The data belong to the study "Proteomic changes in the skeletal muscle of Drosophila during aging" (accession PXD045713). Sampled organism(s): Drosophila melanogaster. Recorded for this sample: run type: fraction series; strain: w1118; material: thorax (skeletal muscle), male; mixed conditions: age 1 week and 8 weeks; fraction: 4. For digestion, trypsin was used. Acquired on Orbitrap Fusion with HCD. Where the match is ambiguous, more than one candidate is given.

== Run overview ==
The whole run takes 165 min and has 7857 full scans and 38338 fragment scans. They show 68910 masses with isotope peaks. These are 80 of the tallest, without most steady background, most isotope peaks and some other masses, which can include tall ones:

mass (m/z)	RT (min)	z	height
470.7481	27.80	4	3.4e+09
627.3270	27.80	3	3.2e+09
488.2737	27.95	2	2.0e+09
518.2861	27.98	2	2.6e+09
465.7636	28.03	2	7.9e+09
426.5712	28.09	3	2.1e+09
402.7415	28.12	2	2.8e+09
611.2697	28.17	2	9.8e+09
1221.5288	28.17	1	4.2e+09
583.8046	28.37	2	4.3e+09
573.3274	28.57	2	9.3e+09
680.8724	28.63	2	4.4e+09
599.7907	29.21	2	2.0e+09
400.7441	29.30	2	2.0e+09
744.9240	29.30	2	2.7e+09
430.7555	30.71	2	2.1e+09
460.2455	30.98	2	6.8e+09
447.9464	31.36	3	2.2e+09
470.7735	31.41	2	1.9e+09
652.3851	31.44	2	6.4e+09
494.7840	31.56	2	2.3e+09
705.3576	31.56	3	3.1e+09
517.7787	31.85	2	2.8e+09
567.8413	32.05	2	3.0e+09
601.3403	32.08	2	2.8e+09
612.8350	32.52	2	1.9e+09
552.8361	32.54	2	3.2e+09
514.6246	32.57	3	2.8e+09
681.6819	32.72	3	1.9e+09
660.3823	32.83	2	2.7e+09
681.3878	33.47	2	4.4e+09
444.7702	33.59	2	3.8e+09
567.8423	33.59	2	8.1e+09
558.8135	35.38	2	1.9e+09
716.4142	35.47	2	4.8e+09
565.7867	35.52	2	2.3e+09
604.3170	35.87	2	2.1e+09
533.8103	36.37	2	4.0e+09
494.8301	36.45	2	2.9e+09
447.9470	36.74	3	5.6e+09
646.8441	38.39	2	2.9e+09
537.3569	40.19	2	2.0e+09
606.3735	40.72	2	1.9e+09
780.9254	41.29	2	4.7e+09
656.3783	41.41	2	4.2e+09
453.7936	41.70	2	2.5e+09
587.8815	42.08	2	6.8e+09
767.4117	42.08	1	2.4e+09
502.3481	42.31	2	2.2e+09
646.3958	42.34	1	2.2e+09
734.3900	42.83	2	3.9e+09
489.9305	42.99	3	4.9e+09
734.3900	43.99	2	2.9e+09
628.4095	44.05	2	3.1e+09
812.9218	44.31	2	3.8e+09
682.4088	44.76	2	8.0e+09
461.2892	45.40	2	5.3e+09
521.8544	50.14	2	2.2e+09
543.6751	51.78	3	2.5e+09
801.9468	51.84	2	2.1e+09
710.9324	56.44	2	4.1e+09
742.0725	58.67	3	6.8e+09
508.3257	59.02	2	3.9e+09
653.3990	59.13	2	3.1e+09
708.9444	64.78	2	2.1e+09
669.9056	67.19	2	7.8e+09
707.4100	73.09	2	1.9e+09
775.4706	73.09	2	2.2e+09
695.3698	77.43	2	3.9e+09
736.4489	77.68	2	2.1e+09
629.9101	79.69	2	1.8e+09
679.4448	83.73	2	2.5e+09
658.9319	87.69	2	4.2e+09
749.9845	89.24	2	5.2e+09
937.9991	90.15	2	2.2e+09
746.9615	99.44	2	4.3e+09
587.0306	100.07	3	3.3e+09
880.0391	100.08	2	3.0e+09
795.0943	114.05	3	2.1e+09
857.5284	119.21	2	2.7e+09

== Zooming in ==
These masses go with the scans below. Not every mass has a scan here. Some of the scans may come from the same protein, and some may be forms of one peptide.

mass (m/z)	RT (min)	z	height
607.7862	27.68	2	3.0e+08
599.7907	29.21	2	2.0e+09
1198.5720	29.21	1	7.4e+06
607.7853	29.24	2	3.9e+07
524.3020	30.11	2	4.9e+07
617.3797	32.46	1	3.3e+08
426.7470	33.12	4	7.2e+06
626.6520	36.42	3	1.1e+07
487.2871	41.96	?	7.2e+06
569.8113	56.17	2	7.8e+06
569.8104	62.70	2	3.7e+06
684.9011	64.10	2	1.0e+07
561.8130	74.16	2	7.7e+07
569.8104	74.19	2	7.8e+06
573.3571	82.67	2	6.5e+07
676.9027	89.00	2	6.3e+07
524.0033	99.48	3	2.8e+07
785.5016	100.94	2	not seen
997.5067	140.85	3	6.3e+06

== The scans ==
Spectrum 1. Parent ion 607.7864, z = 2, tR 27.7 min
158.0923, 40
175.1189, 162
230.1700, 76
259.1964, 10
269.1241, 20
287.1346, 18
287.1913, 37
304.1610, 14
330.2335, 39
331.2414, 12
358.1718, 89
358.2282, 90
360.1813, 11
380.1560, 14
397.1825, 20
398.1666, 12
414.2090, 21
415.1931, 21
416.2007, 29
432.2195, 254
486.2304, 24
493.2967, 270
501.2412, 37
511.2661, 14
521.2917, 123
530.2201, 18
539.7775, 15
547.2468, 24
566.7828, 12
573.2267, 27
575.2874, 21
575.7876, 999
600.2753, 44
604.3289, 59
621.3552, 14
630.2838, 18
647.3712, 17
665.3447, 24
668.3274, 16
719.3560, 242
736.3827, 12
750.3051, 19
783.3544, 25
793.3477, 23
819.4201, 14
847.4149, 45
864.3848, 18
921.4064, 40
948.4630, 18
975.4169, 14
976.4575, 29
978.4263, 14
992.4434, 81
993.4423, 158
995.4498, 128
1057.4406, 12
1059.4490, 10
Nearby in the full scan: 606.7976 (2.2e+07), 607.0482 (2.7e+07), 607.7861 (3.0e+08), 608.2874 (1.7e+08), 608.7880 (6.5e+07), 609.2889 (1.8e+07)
Interpretation: [TMT6plex]-GAYM[Oxidation]DQER
Confidence in the match: 0.99
Protein: Proline dehydrogenase 1, mitochondrial (slgA, Q04499)
Peaks accounted for: y1-NH3 at 158.0923, y1 at 175.1189, intact tag at 230.1700, a1 at 259.1964, y2-NH3 at 287.1346, b1 at 287.1913, y2 at 304.1610, a2 at 330.2335, b2 at 358.2282, y3-H2O at 414.2090, y3-NH3 at 415.1931, y3 at 432.2195, a3 at 493.2967, b3 at 521.2917, y4-NH3 at 530.2201, y4 at 547.2468, precursor-CH4SO 2+ at 575.7876, b4-CH4SO at 604.3289, y5-CH4SO at 630.2838, b4 at 668.3274, b5-CH4SO at 719.3560, b5 at 783.3544, y6-CH4SO at 793.3477, b6-CH4SO at 847.4149, y7-CH4SO at 864.3848, b7-CH4SO at 976.4575

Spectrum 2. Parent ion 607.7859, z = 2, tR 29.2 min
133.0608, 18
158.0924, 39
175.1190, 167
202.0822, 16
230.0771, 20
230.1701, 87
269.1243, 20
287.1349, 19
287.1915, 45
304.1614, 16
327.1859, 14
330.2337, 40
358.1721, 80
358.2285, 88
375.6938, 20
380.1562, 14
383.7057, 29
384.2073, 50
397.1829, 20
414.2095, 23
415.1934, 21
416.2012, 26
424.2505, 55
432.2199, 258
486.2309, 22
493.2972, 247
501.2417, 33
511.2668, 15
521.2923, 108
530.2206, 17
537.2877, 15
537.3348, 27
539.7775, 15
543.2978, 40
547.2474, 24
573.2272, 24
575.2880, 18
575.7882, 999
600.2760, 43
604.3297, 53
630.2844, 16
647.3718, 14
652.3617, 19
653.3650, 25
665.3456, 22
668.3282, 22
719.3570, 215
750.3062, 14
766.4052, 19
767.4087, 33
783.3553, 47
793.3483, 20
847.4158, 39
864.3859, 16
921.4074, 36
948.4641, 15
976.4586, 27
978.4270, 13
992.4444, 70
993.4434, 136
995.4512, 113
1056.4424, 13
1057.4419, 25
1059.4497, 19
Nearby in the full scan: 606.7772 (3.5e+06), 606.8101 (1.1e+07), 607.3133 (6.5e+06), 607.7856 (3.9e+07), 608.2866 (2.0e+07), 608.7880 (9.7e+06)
Same precursor as scan 1, but 2 min later. The peaks in common include that scan's b2, b3, b4, b5, y1, y2, y3 and y4.
Interpretation: [TMT6plex]-GAYM[Oxidation]DQER
Confidence in the match: 0.99
Protein: Proline dehydrogenase 1, mitochondrial (slgA, Q04499)
Peaks accounted for: y1-NH3 at 158.0924, y1 at 175.1190, intact tag at 230.1701, y2-NH3 at 287.1349, b1 at 287.1915, y2 at 304.1614, a2 at 330.2337, b2 at 358.2285, y3-H2O at 414.2095, y3-NH3 at 415.1934, y3 at 432.2199, a3 at 493.2972, b3 at 521.2923, y4-NH3 at 530.2206, y4 at 547.2474, precursor-CH4SO 2+ at 575.7882, b4-CH4SO at 604.3297, y5-CH4SO at 630.2844, b4 at 668.3282, b5-CH4SO at 719.3570, b5 at 783.3553, y6-CH4SO at 793.3483, b6-CH4SO at 847.4158, y7-CH4SO at 864.3859, b7-CH4SO at 976.4586

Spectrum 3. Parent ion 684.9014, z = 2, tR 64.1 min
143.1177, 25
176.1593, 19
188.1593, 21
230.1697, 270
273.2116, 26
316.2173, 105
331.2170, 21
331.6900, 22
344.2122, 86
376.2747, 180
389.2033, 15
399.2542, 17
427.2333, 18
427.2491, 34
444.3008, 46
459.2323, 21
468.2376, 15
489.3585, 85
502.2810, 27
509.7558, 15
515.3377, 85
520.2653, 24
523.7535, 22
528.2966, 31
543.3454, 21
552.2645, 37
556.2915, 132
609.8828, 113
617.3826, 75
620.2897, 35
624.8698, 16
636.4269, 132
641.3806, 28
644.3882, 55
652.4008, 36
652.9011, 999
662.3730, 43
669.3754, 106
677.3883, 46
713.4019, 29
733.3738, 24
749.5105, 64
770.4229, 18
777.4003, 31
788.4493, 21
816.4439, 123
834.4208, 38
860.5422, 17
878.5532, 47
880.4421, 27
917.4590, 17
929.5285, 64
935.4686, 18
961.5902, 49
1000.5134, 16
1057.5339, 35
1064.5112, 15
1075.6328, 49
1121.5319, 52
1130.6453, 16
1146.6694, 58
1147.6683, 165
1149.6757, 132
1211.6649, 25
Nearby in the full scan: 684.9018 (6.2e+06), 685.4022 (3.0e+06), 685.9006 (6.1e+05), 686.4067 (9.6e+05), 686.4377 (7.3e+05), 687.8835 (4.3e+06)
Interpretation: [TMT6plex]-NM[Oxidation]EIFIK[TMT6plex]
Confidence in the match: 0.99
Protein: Proline dehydrogenase 1, mitochondrial (slgA, Q04499)
Peaks accounted for: intact tag at 230.1697, a1 at 316.2173, b1 at 344.2122, y1 at 376.2747, b2-CH4SO at 427.2491, y2 at 489.3585, b3-CH4SO at 556.2915, b3 at 620.2897, y3 at 636.4269, precursor-CH4SO 2+ at 652.9011, b4-CH4SO at 669.3754, b4 at 733.3738, y4 at 749.5105, b5-CH4SO at 816.4439, y5-H2O at 860.5422, y5 at 878.5532, b5 at 880.4421, b6-CH4SO at 929.5285, y6-CH4SO at 961.5902

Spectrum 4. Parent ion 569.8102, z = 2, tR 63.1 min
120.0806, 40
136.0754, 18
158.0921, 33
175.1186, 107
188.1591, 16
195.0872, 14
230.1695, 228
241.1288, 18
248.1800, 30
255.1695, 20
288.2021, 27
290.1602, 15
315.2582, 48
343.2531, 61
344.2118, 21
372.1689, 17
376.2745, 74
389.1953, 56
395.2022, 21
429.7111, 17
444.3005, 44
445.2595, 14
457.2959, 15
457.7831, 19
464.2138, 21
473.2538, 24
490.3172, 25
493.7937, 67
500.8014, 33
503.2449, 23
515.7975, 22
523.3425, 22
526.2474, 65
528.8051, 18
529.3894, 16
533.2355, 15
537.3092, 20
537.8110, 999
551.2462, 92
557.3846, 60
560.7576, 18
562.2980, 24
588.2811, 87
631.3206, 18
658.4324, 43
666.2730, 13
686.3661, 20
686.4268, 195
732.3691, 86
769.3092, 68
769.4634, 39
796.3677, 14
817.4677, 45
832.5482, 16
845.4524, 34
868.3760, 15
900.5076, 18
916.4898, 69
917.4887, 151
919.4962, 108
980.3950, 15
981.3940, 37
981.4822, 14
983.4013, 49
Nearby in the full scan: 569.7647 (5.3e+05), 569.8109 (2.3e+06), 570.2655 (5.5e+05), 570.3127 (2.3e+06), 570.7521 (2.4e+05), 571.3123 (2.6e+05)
Interpretation: [TMT6plex]-ITLEMM[Oxidation]R
Confidence in the match: 0.95
Protein: Proline dehydrogenase 1, mitochondrial (slgA, Q04499)
Peaks accounted for: y1-NH3 at 158.0921, y1 at 175.1186, intact tag at 230.1695, a1 at 315.2582, b1 at 343.2531, y3-CH4SO at 389.1953, b2 at 444.3005, a3 at 529.3894, precursor-CH4SO 2+ at 537.8110, b3 at 557.3846, y5-CH4SO at 631.3206, a4 at 658.4324, b4 at 686.4268, y6-CH4SO at 732.3691, y6 at 796.3677, b5 at 817.4677, b6-CH4SO at 900.5076

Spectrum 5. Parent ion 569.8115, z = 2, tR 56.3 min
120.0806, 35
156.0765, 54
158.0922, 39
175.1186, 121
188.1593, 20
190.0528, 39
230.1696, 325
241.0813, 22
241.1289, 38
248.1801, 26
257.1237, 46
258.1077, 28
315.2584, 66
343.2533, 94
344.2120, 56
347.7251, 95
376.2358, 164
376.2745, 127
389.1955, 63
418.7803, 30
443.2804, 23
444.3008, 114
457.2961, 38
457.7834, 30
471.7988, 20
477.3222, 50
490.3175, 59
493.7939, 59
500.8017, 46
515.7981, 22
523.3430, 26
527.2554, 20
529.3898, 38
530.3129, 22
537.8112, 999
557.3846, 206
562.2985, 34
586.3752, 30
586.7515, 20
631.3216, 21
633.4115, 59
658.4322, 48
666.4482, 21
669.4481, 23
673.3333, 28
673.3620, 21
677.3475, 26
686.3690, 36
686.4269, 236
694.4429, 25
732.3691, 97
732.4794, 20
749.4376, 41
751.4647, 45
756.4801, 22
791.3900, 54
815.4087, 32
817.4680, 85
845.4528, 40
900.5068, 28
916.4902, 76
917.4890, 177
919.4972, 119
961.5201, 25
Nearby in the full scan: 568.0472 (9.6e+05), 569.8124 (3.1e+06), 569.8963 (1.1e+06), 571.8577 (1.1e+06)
The same precursor as scan 4, but 7 min earlier. The peaks in common include that scan's b1, b2, b3, b4, b5 and y1.
Interpretation: [TMT6plex]-ITLEMM[Oxidation]R
Confidence in the match: 0.95
Protein: Proline dehydrogenase 1, mitochondrial (slgA, Q04499)
Peaks accounted for: y1-NH3 at 158.0922, y1 at 175.1186, intact tag at 230.1696, a1 at 315.2584, b1 at 343.2533, y3-CH4SO at 389.1955, b2 at 444.3008, a3 at 529.3898, precursor-CH4SO 2+ at 537.8112, b3 at 557.3846, y5-CH4SO at 631.3216, a4 at 658.4322, b4 at 686.4269, y6-CH4SO at 732.3691, b5 at 817.4680, b6-CH4SO at 900.5068

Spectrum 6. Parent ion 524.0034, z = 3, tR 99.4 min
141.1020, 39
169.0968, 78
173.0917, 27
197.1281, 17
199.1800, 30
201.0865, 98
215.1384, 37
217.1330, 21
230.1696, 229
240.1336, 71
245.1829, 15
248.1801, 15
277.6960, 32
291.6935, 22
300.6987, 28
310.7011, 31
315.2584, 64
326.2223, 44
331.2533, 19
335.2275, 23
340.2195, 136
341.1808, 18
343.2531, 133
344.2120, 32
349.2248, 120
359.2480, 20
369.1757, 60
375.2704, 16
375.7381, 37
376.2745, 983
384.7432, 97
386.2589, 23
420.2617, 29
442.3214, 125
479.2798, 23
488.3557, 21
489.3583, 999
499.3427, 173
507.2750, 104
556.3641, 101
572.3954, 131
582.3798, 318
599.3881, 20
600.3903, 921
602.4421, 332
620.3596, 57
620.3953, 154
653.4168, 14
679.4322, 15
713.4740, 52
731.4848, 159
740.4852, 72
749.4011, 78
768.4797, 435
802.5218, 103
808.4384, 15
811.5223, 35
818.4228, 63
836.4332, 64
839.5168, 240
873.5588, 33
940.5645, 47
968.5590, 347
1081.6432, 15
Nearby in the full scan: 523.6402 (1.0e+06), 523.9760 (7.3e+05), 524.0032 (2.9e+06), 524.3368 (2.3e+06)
Interpretation: [TMT6plex]-IVGTPAAELLK[TMT6plex]
Confidence in the match: 0.99
Protein: C-1-tetrahydrofolate synthase, cytoplasmic (pug, O96553)
Peaks accounted for: internal-PA-CO at 141.1020, internal-PA at 169.0968, internal-AE-CO at 173.0917, internal-AE at 201.0865, intact tag at 230.1696, internal-PAA at 240.1336, y2 2+ at 245.1829, a1 at 315.2584, internal-TPAA at 341.1808, b1 at 343.2531, y1-NH3 at 359.2480, internal-PAAE at 369.1757, y1 at 376.2745, b2 at 442.3214, y2 at 489.3583, b3 at 499.3427, a4 at 572.3954, b4-H2O at 582.3798, b4 at 600.3903, y3 at 602.4421, b5-H2O at 679.4322, y4-H2O at 713.4740, y4 at 731.4848, a6 at 740.4852, b6 at 768.4797, y5 at 802.5218, a7 at 811.5223, b7 at 839.5168, y6 at 873.5588, a8 at 940.5645, b8 at 968.5590, b9 at 1081.6432

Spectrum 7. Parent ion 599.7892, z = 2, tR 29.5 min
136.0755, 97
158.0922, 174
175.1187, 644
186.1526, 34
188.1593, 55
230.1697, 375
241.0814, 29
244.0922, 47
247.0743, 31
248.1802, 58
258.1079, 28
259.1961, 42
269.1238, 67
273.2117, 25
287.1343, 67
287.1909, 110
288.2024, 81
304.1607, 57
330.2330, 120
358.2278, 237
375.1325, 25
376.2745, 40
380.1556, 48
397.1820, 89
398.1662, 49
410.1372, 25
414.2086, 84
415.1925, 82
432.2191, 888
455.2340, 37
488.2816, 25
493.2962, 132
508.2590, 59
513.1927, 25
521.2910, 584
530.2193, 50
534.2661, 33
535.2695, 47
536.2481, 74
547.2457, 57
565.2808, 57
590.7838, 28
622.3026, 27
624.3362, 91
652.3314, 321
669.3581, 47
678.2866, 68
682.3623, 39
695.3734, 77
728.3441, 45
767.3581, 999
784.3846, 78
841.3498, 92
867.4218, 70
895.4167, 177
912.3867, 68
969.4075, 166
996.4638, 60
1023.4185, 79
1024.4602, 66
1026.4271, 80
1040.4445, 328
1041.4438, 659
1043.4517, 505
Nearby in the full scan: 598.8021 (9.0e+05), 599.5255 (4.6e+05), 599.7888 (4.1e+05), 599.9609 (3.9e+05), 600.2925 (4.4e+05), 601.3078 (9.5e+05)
Compared with scan 2, this peptide measures about 15.99 Da lighter. Shared peaks include that scan's b1, b2, b3, y1, y2, y3 and y4. Shifted by that mass: that scan's b4 to 652.3314, b5 to 767.3581.
Interpretation: [TMT6plex]-GAYMDQER
Confidence in the match: 0.99
Protein: Proline dehydrogenase 1, mitochondrial (slgA, Q04499)
Peaks accounted for: Imm-Y at 136.0755, y1-NH3 at 158.0922, y1 at 175.1187, intact tag at 230.1697, internal-DQ at 244.0922, internal-MD at 247.0743, internal-QE at 258.1079, a1 at 259.1961, y2-NH3 at 287.1343, b1 at 287.1909, y2 at 304.1607, a2 at 330.2330, b2 at 358.2278, internal-MDQ at 375.1325, internal-YMD at 410.1372, y3-H2O at 414.2086, y3-NH3 at 415.1925, y3 at 432.2191, a3 at 493.2962, b3 at 521.2910, y4-NH3 at 530.2193, y4 at 547.2457, precursor-H2O 2+ at 590.7838, a4 at 624.3362, b4 at 652.3314, y5 at 678.2866, b5 at 767.3581, y6 at 841.3498, a6 at 867.4218, b6 at 895.4167, y7 at 912.3867, a7 at 996.4638, b7 at 1024.4602

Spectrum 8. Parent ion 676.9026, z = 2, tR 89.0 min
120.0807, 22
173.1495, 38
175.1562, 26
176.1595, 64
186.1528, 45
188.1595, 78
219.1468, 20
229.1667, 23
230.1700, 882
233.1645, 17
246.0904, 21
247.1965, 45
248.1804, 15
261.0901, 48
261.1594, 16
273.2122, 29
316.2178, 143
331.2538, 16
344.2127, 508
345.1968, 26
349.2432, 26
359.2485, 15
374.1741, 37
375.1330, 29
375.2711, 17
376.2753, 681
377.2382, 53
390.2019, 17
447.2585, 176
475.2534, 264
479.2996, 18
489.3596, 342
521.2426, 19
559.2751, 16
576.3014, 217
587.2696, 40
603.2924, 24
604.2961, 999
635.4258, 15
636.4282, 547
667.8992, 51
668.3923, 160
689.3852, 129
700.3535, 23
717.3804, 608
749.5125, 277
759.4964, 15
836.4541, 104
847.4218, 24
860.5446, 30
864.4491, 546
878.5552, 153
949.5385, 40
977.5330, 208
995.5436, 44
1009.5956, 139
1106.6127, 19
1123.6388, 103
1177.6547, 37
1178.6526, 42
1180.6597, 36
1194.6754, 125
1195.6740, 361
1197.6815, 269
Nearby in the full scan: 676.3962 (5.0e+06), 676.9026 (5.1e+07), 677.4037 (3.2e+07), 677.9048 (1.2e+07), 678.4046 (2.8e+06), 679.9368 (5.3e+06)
Compared with scan 3, this peptide measures about 16.00 Da lighter. The peaks in common include that scan's b1, y1, y2, y3, y4 and y5. Moved by the same mass: scan 3's b3 to 604.2961, b4 to 717.3804, b5 to 864.4491.
Interpretation: [TMT6plex]-NMEIFIK[TMT6plex]
Confidence in the match: 0.99
Protein: Proline dehydrogenase 1, mitochondrial (slgA, Q04499)
Peaks accounted for: Imm-F at 120.0807, intact tag at 230.1700, internal-IF-CO at 233.1645, internal-ME at 261.0901, internal-IF at 261.1594, a1 at 316.2178, b1 at 344.2127, y1-NH3 at 359.2485, internal-MEI at 374.1741, y1 at 376.2753, internal-EIF at 390.2019, a2 at 447.2585, b2 at 475.2534, y2 at 489.3596, internal-MEIF at 521.2426, a3 at 576.3014, b3-NH3 at 587.2696, b3 at 604.2961, y3 at 636.4282, precursor-H2O 2+ at 667.8992, precursor-NH3 2+ at 668.3923, a4 at 689.3852, b4-NH3 at 700.3535, b4 at 717.3804, y4 at 749.5125, a5 at 836.4541, b5-NH3 at 847.4218, y5-H2O at 860.5446, b5 at 864.4491, y5 at 878.5552, a6 at 949.5385, b6 at 977.5330, y6 at 1009.5956

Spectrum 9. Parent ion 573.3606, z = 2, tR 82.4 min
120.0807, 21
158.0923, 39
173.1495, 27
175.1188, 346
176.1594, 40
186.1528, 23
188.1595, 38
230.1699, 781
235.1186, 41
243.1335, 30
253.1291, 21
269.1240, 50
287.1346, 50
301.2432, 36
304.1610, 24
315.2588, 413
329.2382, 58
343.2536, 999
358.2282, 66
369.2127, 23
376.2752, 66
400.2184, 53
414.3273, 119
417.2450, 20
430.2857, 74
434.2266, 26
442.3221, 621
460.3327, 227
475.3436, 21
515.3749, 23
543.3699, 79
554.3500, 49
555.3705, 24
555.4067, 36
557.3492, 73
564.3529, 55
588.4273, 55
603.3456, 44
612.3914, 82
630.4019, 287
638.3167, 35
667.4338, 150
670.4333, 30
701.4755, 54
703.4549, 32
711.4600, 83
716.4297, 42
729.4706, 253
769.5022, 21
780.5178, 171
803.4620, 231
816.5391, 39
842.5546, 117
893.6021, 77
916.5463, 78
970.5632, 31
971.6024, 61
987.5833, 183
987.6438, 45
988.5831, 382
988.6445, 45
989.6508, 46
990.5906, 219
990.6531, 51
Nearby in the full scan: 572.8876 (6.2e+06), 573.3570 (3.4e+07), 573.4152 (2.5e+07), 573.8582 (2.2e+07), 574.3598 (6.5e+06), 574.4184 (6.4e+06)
Interpretation: [TMT6plex]-ISLSVLER
Confidence in the match: 0.90
Protein: C-1-tetrahydrofolate synthase, cytoplasmic (pug, O96553)
Peaks accounted for: y1-NH3 at 158.0923, y1 at 175.1188, intact tag at 230.1699, internal-LE at 243.1335, y2-NH3 at 287.1346, y2 at 304.1610, a1 at 315.2588, b1 at 343.2536, y3-NH3 at 400.2184, y3 at 417.2450, b2 at 430.2857, a3 at 515.3749, b3 at 543.3699, precursor-H2O 2+ at 564.3529, y5 at 603.3456, b4-H2O at 612.3914, b4 at 630.4019, a5 at 701.4755, b5-H2O at 711.4600, y6 at 716.4297, b5 at 729.4706, y7 at 803.4620, b6 at 842.5546, b7 at 971.6024

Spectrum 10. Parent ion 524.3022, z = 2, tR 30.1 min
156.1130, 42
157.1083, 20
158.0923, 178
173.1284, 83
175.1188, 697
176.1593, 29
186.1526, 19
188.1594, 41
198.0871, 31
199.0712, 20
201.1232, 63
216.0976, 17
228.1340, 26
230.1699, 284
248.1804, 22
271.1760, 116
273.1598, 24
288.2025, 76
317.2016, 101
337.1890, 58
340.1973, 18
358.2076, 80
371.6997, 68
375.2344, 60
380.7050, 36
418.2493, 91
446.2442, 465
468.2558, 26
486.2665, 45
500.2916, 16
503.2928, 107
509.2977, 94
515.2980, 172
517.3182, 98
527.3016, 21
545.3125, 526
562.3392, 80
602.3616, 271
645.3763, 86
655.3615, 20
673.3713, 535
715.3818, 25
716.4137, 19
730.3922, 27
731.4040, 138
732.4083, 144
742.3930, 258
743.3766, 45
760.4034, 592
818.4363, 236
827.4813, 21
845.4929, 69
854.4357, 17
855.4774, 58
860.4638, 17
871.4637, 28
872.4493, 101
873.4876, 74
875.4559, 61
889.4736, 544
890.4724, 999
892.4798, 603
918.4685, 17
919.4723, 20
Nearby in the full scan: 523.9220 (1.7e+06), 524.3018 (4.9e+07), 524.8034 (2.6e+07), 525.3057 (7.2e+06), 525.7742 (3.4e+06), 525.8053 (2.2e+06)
Interpretation: [TMT6plex]-SEVQSLR
Confidence in the match: 0.99
Protein: LD23155p (Rbpn-5, Q9W2M0)
Peaks accounted for: y1-H2O at 157.1083, y1-NH3 at 158.0923, internal-SL-CO at 173.1284, y1 at 175.1188, internal-QS-H2O at 198.0871, internal-SL at 201.1232, internal-QS at 216.0976, internal-VQ at 228.1340, intact tag at 230.1699, y2-NH3 at 271.1760, y2 at 288.2025, b1 at 317.2016, y3-NH3 at 358.2076, y3 at 375.2344, a2 at 418.2493, b2 at 446.2442, y4-NH3 at 486.2665, y4 at 503.2928, precursor-H2O 2+ at 515.2980, a3 at 517.3182, b3-H2O at 527.3016, b3 at 545.3125, y5 at 602.3616, a4 at 645.3763, b4-H2O at 655.3615, b4 at 673.3713, y6 at 731.4040, a5 at 732.4083, b5-H2O at 742.3930, b5-NH3 at 743.3766, b5 at 760.4034, a6 at 845.4929, b6-H2O at 855.4774, b6 at 873.4876

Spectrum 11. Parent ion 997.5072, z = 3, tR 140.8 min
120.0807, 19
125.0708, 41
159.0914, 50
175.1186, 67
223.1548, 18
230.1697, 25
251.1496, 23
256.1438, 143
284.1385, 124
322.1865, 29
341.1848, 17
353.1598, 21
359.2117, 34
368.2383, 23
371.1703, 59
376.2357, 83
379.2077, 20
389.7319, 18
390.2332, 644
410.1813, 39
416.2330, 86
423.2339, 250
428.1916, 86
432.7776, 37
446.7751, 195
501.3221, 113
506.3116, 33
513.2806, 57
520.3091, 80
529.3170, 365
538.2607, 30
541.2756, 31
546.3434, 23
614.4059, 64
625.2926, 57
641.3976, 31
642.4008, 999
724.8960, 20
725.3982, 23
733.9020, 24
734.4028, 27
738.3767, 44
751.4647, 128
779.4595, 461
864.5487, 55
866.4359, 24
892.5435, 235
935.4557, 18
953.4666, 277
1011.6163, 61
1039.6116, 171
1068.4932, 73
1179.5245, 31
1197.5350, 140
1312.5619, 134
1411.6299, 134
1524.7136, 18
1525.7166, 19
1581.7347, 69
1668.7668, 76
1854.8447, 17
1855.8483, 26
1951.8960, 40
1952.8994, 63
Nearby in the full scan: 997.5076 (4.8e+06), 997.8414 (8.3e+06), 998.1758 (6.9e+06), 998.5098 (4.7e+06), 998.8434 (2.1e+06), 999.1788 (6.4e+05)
Interpretation: [TMT6plex]-EGILHLFPWSGIVDEDSQLSDTFR
Confidence in the match: 0.99
Protein: Proline dehydrogenase 1, mitochondrial (slgA, Q04499)
Peaks accounted for: Imm-F at 120.0807, Imm-W at 159.0914, y1 at 175.1186, internal-LH-CO at 223.1548, intact tag at 230.1697, internal-LH at 251.1496, internal-PW-CO at 256.1438, internal-PW at 284.1385, y2 at 322.1865, internal-PWS-H2O at 353.1598, b1 at 359.2117, internal-PWS at 371.1703, b5 2+ at 390.2332, b2 at 416.2330, y3 at 423.2339, internal-PWSG at 428.1916, b6 2+ at 446.7751, a3 at 501.3221, b7 2+ at 520.3091, b3 at 529.3170, y4 at 538.2607, internal-PWSGI at 541.2756, a4 at 614.4059, y5 at 625.2926, b4 at 642.4008, b11-H2O 2+ at 724.8960, b11-H2O 2+ iso1 at 725.3982, b11 2+ at 733.9020, b11 2+ iso1 at 734.4028, y6 at 738.3767, a5 at 751.4647, b5 at 779.4595, a6 at 864.5487, y7 at 866.4359, b6 at 892.5435, y8-H2O at 935.4557, y8 at 953.4666, a7 at 1011.6163, b7 at 1039.6116, y9 at 1068.4932, y10-H2O at 1179.5245, y10 at 1197.5350, y11 at 1312.5619, y12 at 1411.6299, y13 at 1524.7136, y13 iso1 at 1525.7166, y14 at 1581.7347, y15 at 1668.7668, y16 at 1854.8447, y16 iso1 at 1855.8483, y17 at 1951.8960, y17 iso1 at 1952.8994

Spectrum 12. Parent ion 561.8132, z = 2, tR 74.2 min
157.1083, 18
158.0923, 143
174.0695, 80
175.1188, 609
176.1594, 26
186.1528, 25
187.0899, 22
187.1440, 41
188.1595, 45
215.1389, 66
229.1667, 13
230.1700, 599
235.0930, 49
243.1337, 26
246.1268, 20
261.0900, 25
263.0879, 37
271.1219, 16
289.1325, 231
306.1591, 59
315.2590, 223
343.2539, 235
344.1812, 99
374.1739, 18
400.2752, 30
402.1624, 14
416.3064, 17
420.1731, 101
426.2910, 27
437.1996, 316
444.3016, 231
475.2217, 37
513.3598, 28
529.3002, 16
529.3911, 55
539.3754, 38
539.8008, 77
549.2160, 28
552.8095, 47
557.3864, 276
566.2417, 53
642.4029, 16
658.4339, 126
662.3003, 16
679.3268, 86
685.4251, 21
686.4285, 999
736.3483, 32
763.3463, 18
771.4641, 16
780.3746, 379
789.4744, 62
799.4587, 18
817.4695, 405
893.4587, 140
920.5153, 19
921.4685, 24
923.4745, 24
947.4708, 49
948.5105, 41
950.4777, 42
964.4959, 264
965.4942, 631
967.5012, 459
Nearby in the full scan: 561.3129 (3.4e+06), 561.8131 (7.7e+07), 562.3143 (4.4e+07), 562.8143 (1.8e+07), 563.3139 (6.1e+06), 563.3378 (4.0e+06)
Relative to scan 4, the neutral mass is about 15.99 Da lighter. Recurring here: that scan's b1, b2, b3, b4, b5 and y1. Shifted by that mass: that scan's y6 to 780.3746.
Interpretation: [TMT6plex]-ITLEMMR
Confidence in the match: 0.99
Protein: Proline dehydrogenase 1, mitochondrial (slgA, Q04499)
Peaks accounted for: y1-H2O at 157.1083, y1-NH3 at 158.0923, y1 at 175.1188, internal-TL-CO at 187.1440, internal-TL at 215.1389, intact tag at 230.1700, internal-MM-CO at 235.0930, internal-LE at 243.1337, internal-EM at 261.0900, internal-MM at 263.0879, y2-NH3 at 289.1325, y2 at 306.1591, a1 at 315.2590, b1 at 343.2539, internal-TLE at 344.1812, internal-LEM at 374.1739, a2 at 416.3064, y3-NH3 at 420.1731, b2-H2O at 426.2910, y3 at 437.1996, b2 at 444.3016, internal-TLEM at 475.2217, a3 at 529.3911, b3-H2O at 539.3754, y4-NH3 at 549.2160, precursor-H2O 2+ at 552.8095, b3 at 557.3864, y4 at 566.2417, a4 at 658.4339, y5-NH3 at 662.3003, y5 at 679.3268, b4 at 686.4285, y6-NH3 at 763.3463, y6 at 780.3746, a5 at 789.4744, b5-H2O at 799.4587, b5 at 817.4695, a6 at 920.5153, b6 at 948.5105

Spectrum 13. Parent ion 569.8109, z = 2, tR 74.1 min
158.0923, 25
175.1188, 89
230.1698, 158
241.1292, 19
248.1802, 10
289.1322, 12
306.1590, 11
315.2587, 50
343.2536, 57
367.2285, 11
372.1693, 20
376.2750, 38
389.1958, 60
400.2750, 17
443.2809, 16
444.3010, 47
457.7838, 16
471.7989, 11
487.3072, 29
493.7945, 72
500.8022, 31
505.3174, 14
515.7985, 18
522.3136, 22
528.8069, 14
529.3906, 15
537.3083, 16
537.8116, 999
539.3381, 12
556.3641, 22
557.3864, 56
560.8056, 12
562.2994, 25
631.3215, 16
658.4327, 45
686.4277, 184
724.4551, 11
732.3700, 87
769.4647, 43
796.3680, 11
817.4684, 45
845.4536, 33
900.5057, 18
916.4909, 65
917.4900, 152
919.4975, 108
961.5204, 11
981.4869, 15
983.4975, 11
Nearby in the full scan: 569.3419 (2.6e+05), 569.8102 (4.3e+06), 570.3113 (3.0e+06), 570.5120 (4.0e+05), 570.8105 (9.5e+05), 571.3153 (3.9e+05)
The same precursor as scan 5, but 18 min later. A modification may sit on another residue here, which would move the fragments between the two sites. Recurring here: scan 5's b1, b2, b3, b4 and y1.
Interpretation: [TMT6plex]-ITLEM[Oxidation]MR
Confidence in the match: 0.85
Other contenders: [TMT6plex]-ITLEMM[Oxidation]R - 0.15
The site of the modification is ambiguous.
Protein: Proline dehydrogenase 1, mitochondrial (slgA, Q04499)
Peaks accounted for (best match): y1-NH3 at 158.0923, y1 at 175.1188, intact tag at 230.1698, y2-NH3 at 289.1322, y2 at 306.1590, a1 at 315.2587, b1 at 343.2536, y3-CH4SO at 389.1958, b2 at 444.3010, a3 at 529.3906, precursor-CH4SO 2+ at 537.8116, b3 at 557.3864, precursor-H2O 2+ at 560.8056, y5-CH4SO at 631.3215, a4 at 658.4327, b4 at 686.4277, y6-CH4SO at 732.3700, b5-CH4SO at 769.4647, y6 at 796.3680, b6-CH4SO at 900.5057

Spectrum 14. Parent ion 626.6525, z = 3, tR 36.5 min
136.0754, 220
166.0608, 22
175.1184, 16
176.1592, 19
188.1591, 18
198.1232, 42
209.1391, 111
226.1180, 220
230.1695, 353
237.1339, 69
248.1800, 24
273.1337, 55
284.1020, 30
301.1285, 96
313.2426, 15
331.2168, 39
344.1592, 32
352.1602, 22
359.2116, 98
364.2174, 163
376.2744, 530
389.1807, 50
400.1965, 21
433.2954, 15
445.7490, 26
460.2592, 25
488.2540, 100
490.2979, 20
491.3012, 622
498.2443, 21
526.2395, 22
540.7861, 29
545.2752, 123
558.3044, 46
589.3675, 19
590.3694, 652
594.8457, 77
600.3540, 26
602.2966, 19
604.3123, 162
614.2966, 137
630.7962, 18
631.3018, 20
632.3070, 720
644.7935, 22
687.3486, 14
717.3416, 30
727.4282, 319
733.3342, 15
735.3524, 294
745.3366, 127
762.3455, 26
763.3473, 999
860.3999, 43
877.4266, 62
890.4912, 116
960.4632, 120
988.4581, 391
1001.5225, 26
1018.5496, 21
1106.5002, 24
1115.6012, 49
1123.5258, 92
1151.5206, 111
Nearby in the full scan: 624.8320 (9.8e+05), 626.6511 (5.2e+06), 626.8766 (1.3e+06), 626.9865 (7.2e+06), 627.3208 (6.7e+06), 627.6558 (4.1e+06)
Interpretation: [TMT6plex]-EEGSMPQYHVDK[TMT6plex]
Confidence in the match: 0.99
Protein: Proline dehydrogenase 1, mitochondrial (slgA, Q04499)
Peaks accounted for: Imm-Y at 136.0754, internal-PQ-CO at 198.1232, internal-HV-CO at 209.1391, internal-PQ at 226.1180, intact tag at 230.1695, internal-HV at 237.1339, internal-YH-CO at 273.1337, internal-YH at 301.1285, a1 at 331.2168, internal-HVD at 352.1602, b1 at 359.2116, y4 2+ at 364.2174, y1 at 376.2744, internal-PQY at 389.1807, internal-YHV at 400.1965, y5 2+ at 445.7490, a2 at 460.2592, b2 at 488.2540, y2 at 491.3012, internal-PQYH at 526.2395, b3 at 545.2752, y7 2+ at 558.3044, y3 at 590.3694, a4 at 604.3123, b4-H2O at 614.2966, b4 at 632.3070, b9 2+ at 644.7935, y4 at 727.4282, a5 at 735.3524, b5-H2O at 745.3366, b5 at 763.3473, b6 at 860.3999, y5 at 890.4912, a7 at 960.4632, b7 at 988.4581, y6-NH3 at 1001.5225, y6 at 1018.5496, y7 at 1115.6012, a8 at 1123.5258, b8 at 1151.5206

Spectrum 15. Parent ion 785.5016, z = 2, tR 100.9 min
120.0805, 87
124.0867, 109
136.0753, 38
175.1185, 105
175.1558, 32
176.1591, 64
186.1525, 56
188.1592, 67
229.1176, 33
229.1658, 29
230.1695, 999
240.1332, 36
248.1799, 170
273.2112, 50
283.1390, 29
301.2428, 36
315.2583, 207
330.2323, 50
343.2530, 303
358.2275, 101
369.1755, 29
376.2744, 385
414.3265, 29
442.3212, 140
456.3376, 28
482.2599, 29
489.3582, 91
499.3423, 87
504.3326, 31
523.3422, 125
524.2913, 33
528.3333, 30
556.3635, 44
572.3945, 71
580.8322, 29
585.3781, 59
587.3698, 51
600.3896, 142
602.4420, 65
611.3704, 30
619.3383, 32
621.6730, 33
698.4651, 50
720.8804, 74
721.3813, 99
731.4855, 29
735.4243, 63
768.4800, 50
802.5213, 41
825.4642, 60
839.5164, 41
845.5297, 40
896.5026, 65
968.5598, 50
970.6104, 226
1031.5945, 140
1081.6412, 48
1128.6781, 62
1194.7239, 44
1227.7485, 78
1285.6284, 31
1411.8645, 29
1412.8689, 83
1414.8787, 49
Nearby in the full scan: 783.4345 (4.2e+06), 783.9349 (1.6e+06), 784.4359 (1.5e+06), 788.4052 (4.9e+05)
Same neutral mass as scan 6, in a different charge state, but 2 min later. Recurring here: scan 6's b7, b8, b9, y1, y2, y3, y4 and y5.
Interpretation: [TMT6plex]-IVGTPAAELLK[TMT6plex]
Confidence in the match: 0.99
Protein: C-1-tetrahydrofolate synthase, cytoplasmic (pug, O96553)
Peaks accounted for: intact tag at 230.1695, internal-PAA at 240.1332, a1 at 315.2583, b1 at 343.2530, internal-PAAE at 369.1755, y1 at 376.2744, a2 at 414.3265, b2 at 442.3212, internal-PAAEL at 482.2599, y2 at 489.3582, b3 at 499.3423, a4 at 572.3945, b4 at 600.3896, y3 at 602.4420, y4 at 731.4855, b6 at 768.4800, y5 at 802.5213, b7 at 839.5164, b8 at 968.5598, y7 at 970.6104, b9 at 1081.6412, y9 at 1128.6781, b10 at 1194.7239, y10 at 1227.7485

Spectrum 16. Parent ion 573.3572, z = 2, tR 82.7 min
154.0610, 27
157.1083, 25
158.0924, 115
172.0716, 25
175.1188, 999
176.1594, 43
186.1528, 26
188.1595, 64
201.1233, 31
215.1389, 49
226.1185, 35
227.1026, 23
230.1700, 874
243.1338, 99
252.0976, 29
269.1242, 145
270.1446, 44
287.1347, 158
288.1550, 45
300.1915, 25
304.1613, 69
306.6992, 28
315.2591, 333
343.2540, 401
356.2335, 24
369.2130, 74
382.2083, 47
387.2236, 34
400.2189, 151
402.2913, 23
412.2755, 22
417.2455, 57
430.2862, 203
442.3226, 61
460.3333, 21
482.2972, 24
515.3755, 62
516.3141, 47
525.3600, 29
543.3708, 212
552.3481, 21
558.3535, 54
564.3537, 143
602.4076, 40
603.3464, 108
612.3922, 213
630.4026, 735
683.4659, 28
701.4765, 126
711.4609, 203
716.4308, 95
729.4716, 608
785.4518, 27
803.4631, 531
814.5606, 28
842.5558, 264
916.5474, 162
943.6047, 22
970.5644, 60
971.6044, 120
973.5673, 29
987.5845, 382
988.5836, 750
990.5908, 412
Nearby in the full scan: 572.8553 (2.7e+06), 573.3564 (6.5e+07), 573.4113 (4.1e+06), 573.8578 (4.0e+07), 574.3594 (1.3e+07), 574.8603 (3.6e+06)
Same precursor as scan 9 and at about the same time. The peaks in common include scan 9's b6, b7, y1, y2, y3, y5, y6 and y7.
Interpretation: [TMT6plex]-ISLSVLER
Confidence in the match: 0.99
Protein: C-1-tetrahydrofolate synthase, cytoplasmic (pug, O96553)
Peaks accounted for: y1-H2O at 157.1083, y1-NH3 at 158.0924, y1 at 175.1188, internal-SL at 201.1233, internal-LE-CO at 215.1389, intact tag at 230.1700, internal-LE at 243.1338, internal-SLS-H2O at 270.1446, y2-NH3 at 287.1347, internal-SLS at 288.1550, internal-LSV at 300.1915, y2 at 304.1613, a1 at 315.2591, b1 at 343.2540, internal-SLSV at 387.2236, y3-NH3 at 400.2189, a2 at 402.2913, b2-H2O at 412.2755, y3 at 417.2455, b2 at 430.2862, a3 at 515.3755, y4 at 516.3141, b3-H2O at 525.3600, b3 at 543.3708, precursor-H2O 2+ at 564.3537, a4 at 602.4076, y5 at 603.3464, b4-H2O at 612.3922, b4 at 630.4026, a5 at 701.4765, b5-H2O at 711.4609, y6 at 716.4308, b5 at 729.4716, y7-H2O at 785.4518, y7 at 803.4631, a6 at 814.5606, b6 at 842.5558, a7 at 943.6047, b7 at 971.6044

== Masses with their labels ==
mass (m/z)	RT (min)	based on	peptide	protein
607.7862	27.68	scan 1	[TMT6plex]-GAYM[Oxidation]DQER	slgA
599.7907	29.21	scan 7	[TMT6plex]-GAYMDQER	slgA
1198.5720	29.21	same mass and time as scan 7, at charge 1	[TMT6plex]-GAYMDQER	slgA
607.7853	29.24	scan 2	[TMT6plex]-GAYM[Oxidation]DQER	slgA
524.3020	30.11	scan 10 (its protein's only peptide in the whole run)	[TMT6plex]-SEVQSLR	Rbpn-5 (rests on one peptide)
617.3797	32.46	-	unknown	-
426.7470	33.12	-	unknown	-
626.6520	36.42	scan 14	[TMT6plex]-EEGSMPQYHVDK[TMT6plex]	slgA
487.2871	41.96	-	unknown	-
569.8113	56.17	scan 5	[TMT6plex]-ITLEMM[Oxidation]R	slgA
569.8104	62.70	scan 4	[TMT6plex]-ITLEMM[Oxidation]R	slgA
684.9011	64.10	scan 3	[TMT6plex]-NM[Oxidation]EIFIK[TMT6plex]	slgA
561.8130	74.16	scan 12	[TMT6plex]-ITLEMMR	slgA
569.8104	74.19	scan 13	[TMT6plex]-ITLEM[Oxidation]MR (site uncertain)	slgA
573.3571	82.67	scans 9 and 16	[TMT6plex]-ISLSVLER	pug
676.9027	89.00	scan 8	[TMT6plex]-NMEIFIK[TMT6plex]	slgA
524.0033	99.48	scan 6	[TMT6plex]-IVGTPAAELLK[TMT6plex]	pug
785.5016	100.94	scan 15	[TMT6plex]-IVGTPAAELLK[TMT6plex]	pug
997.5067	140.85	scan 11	[TMT6plex]-EGILHLFPWSGIVDEDSQLSDTFR	slgA

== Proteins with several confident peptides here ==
- Scans 1, 2, 3, 4, 5, 7, 8, 11, 12, 13 and 14: 5 peptides of Proline dehydrogenase 1, mitochondrial (slgA, Q04499). These scans cover residues 235-246, 272-278, 377-400, 461-467 and 512-519 of its 681 residues.
- Scans 6, 9, 15 and 16: 2 peptides of C-1-tetrahydrofolate synthase, cytoplasmic (pug, O96553). These scans cover residues 209-219 and 388-395 of its 968 residues.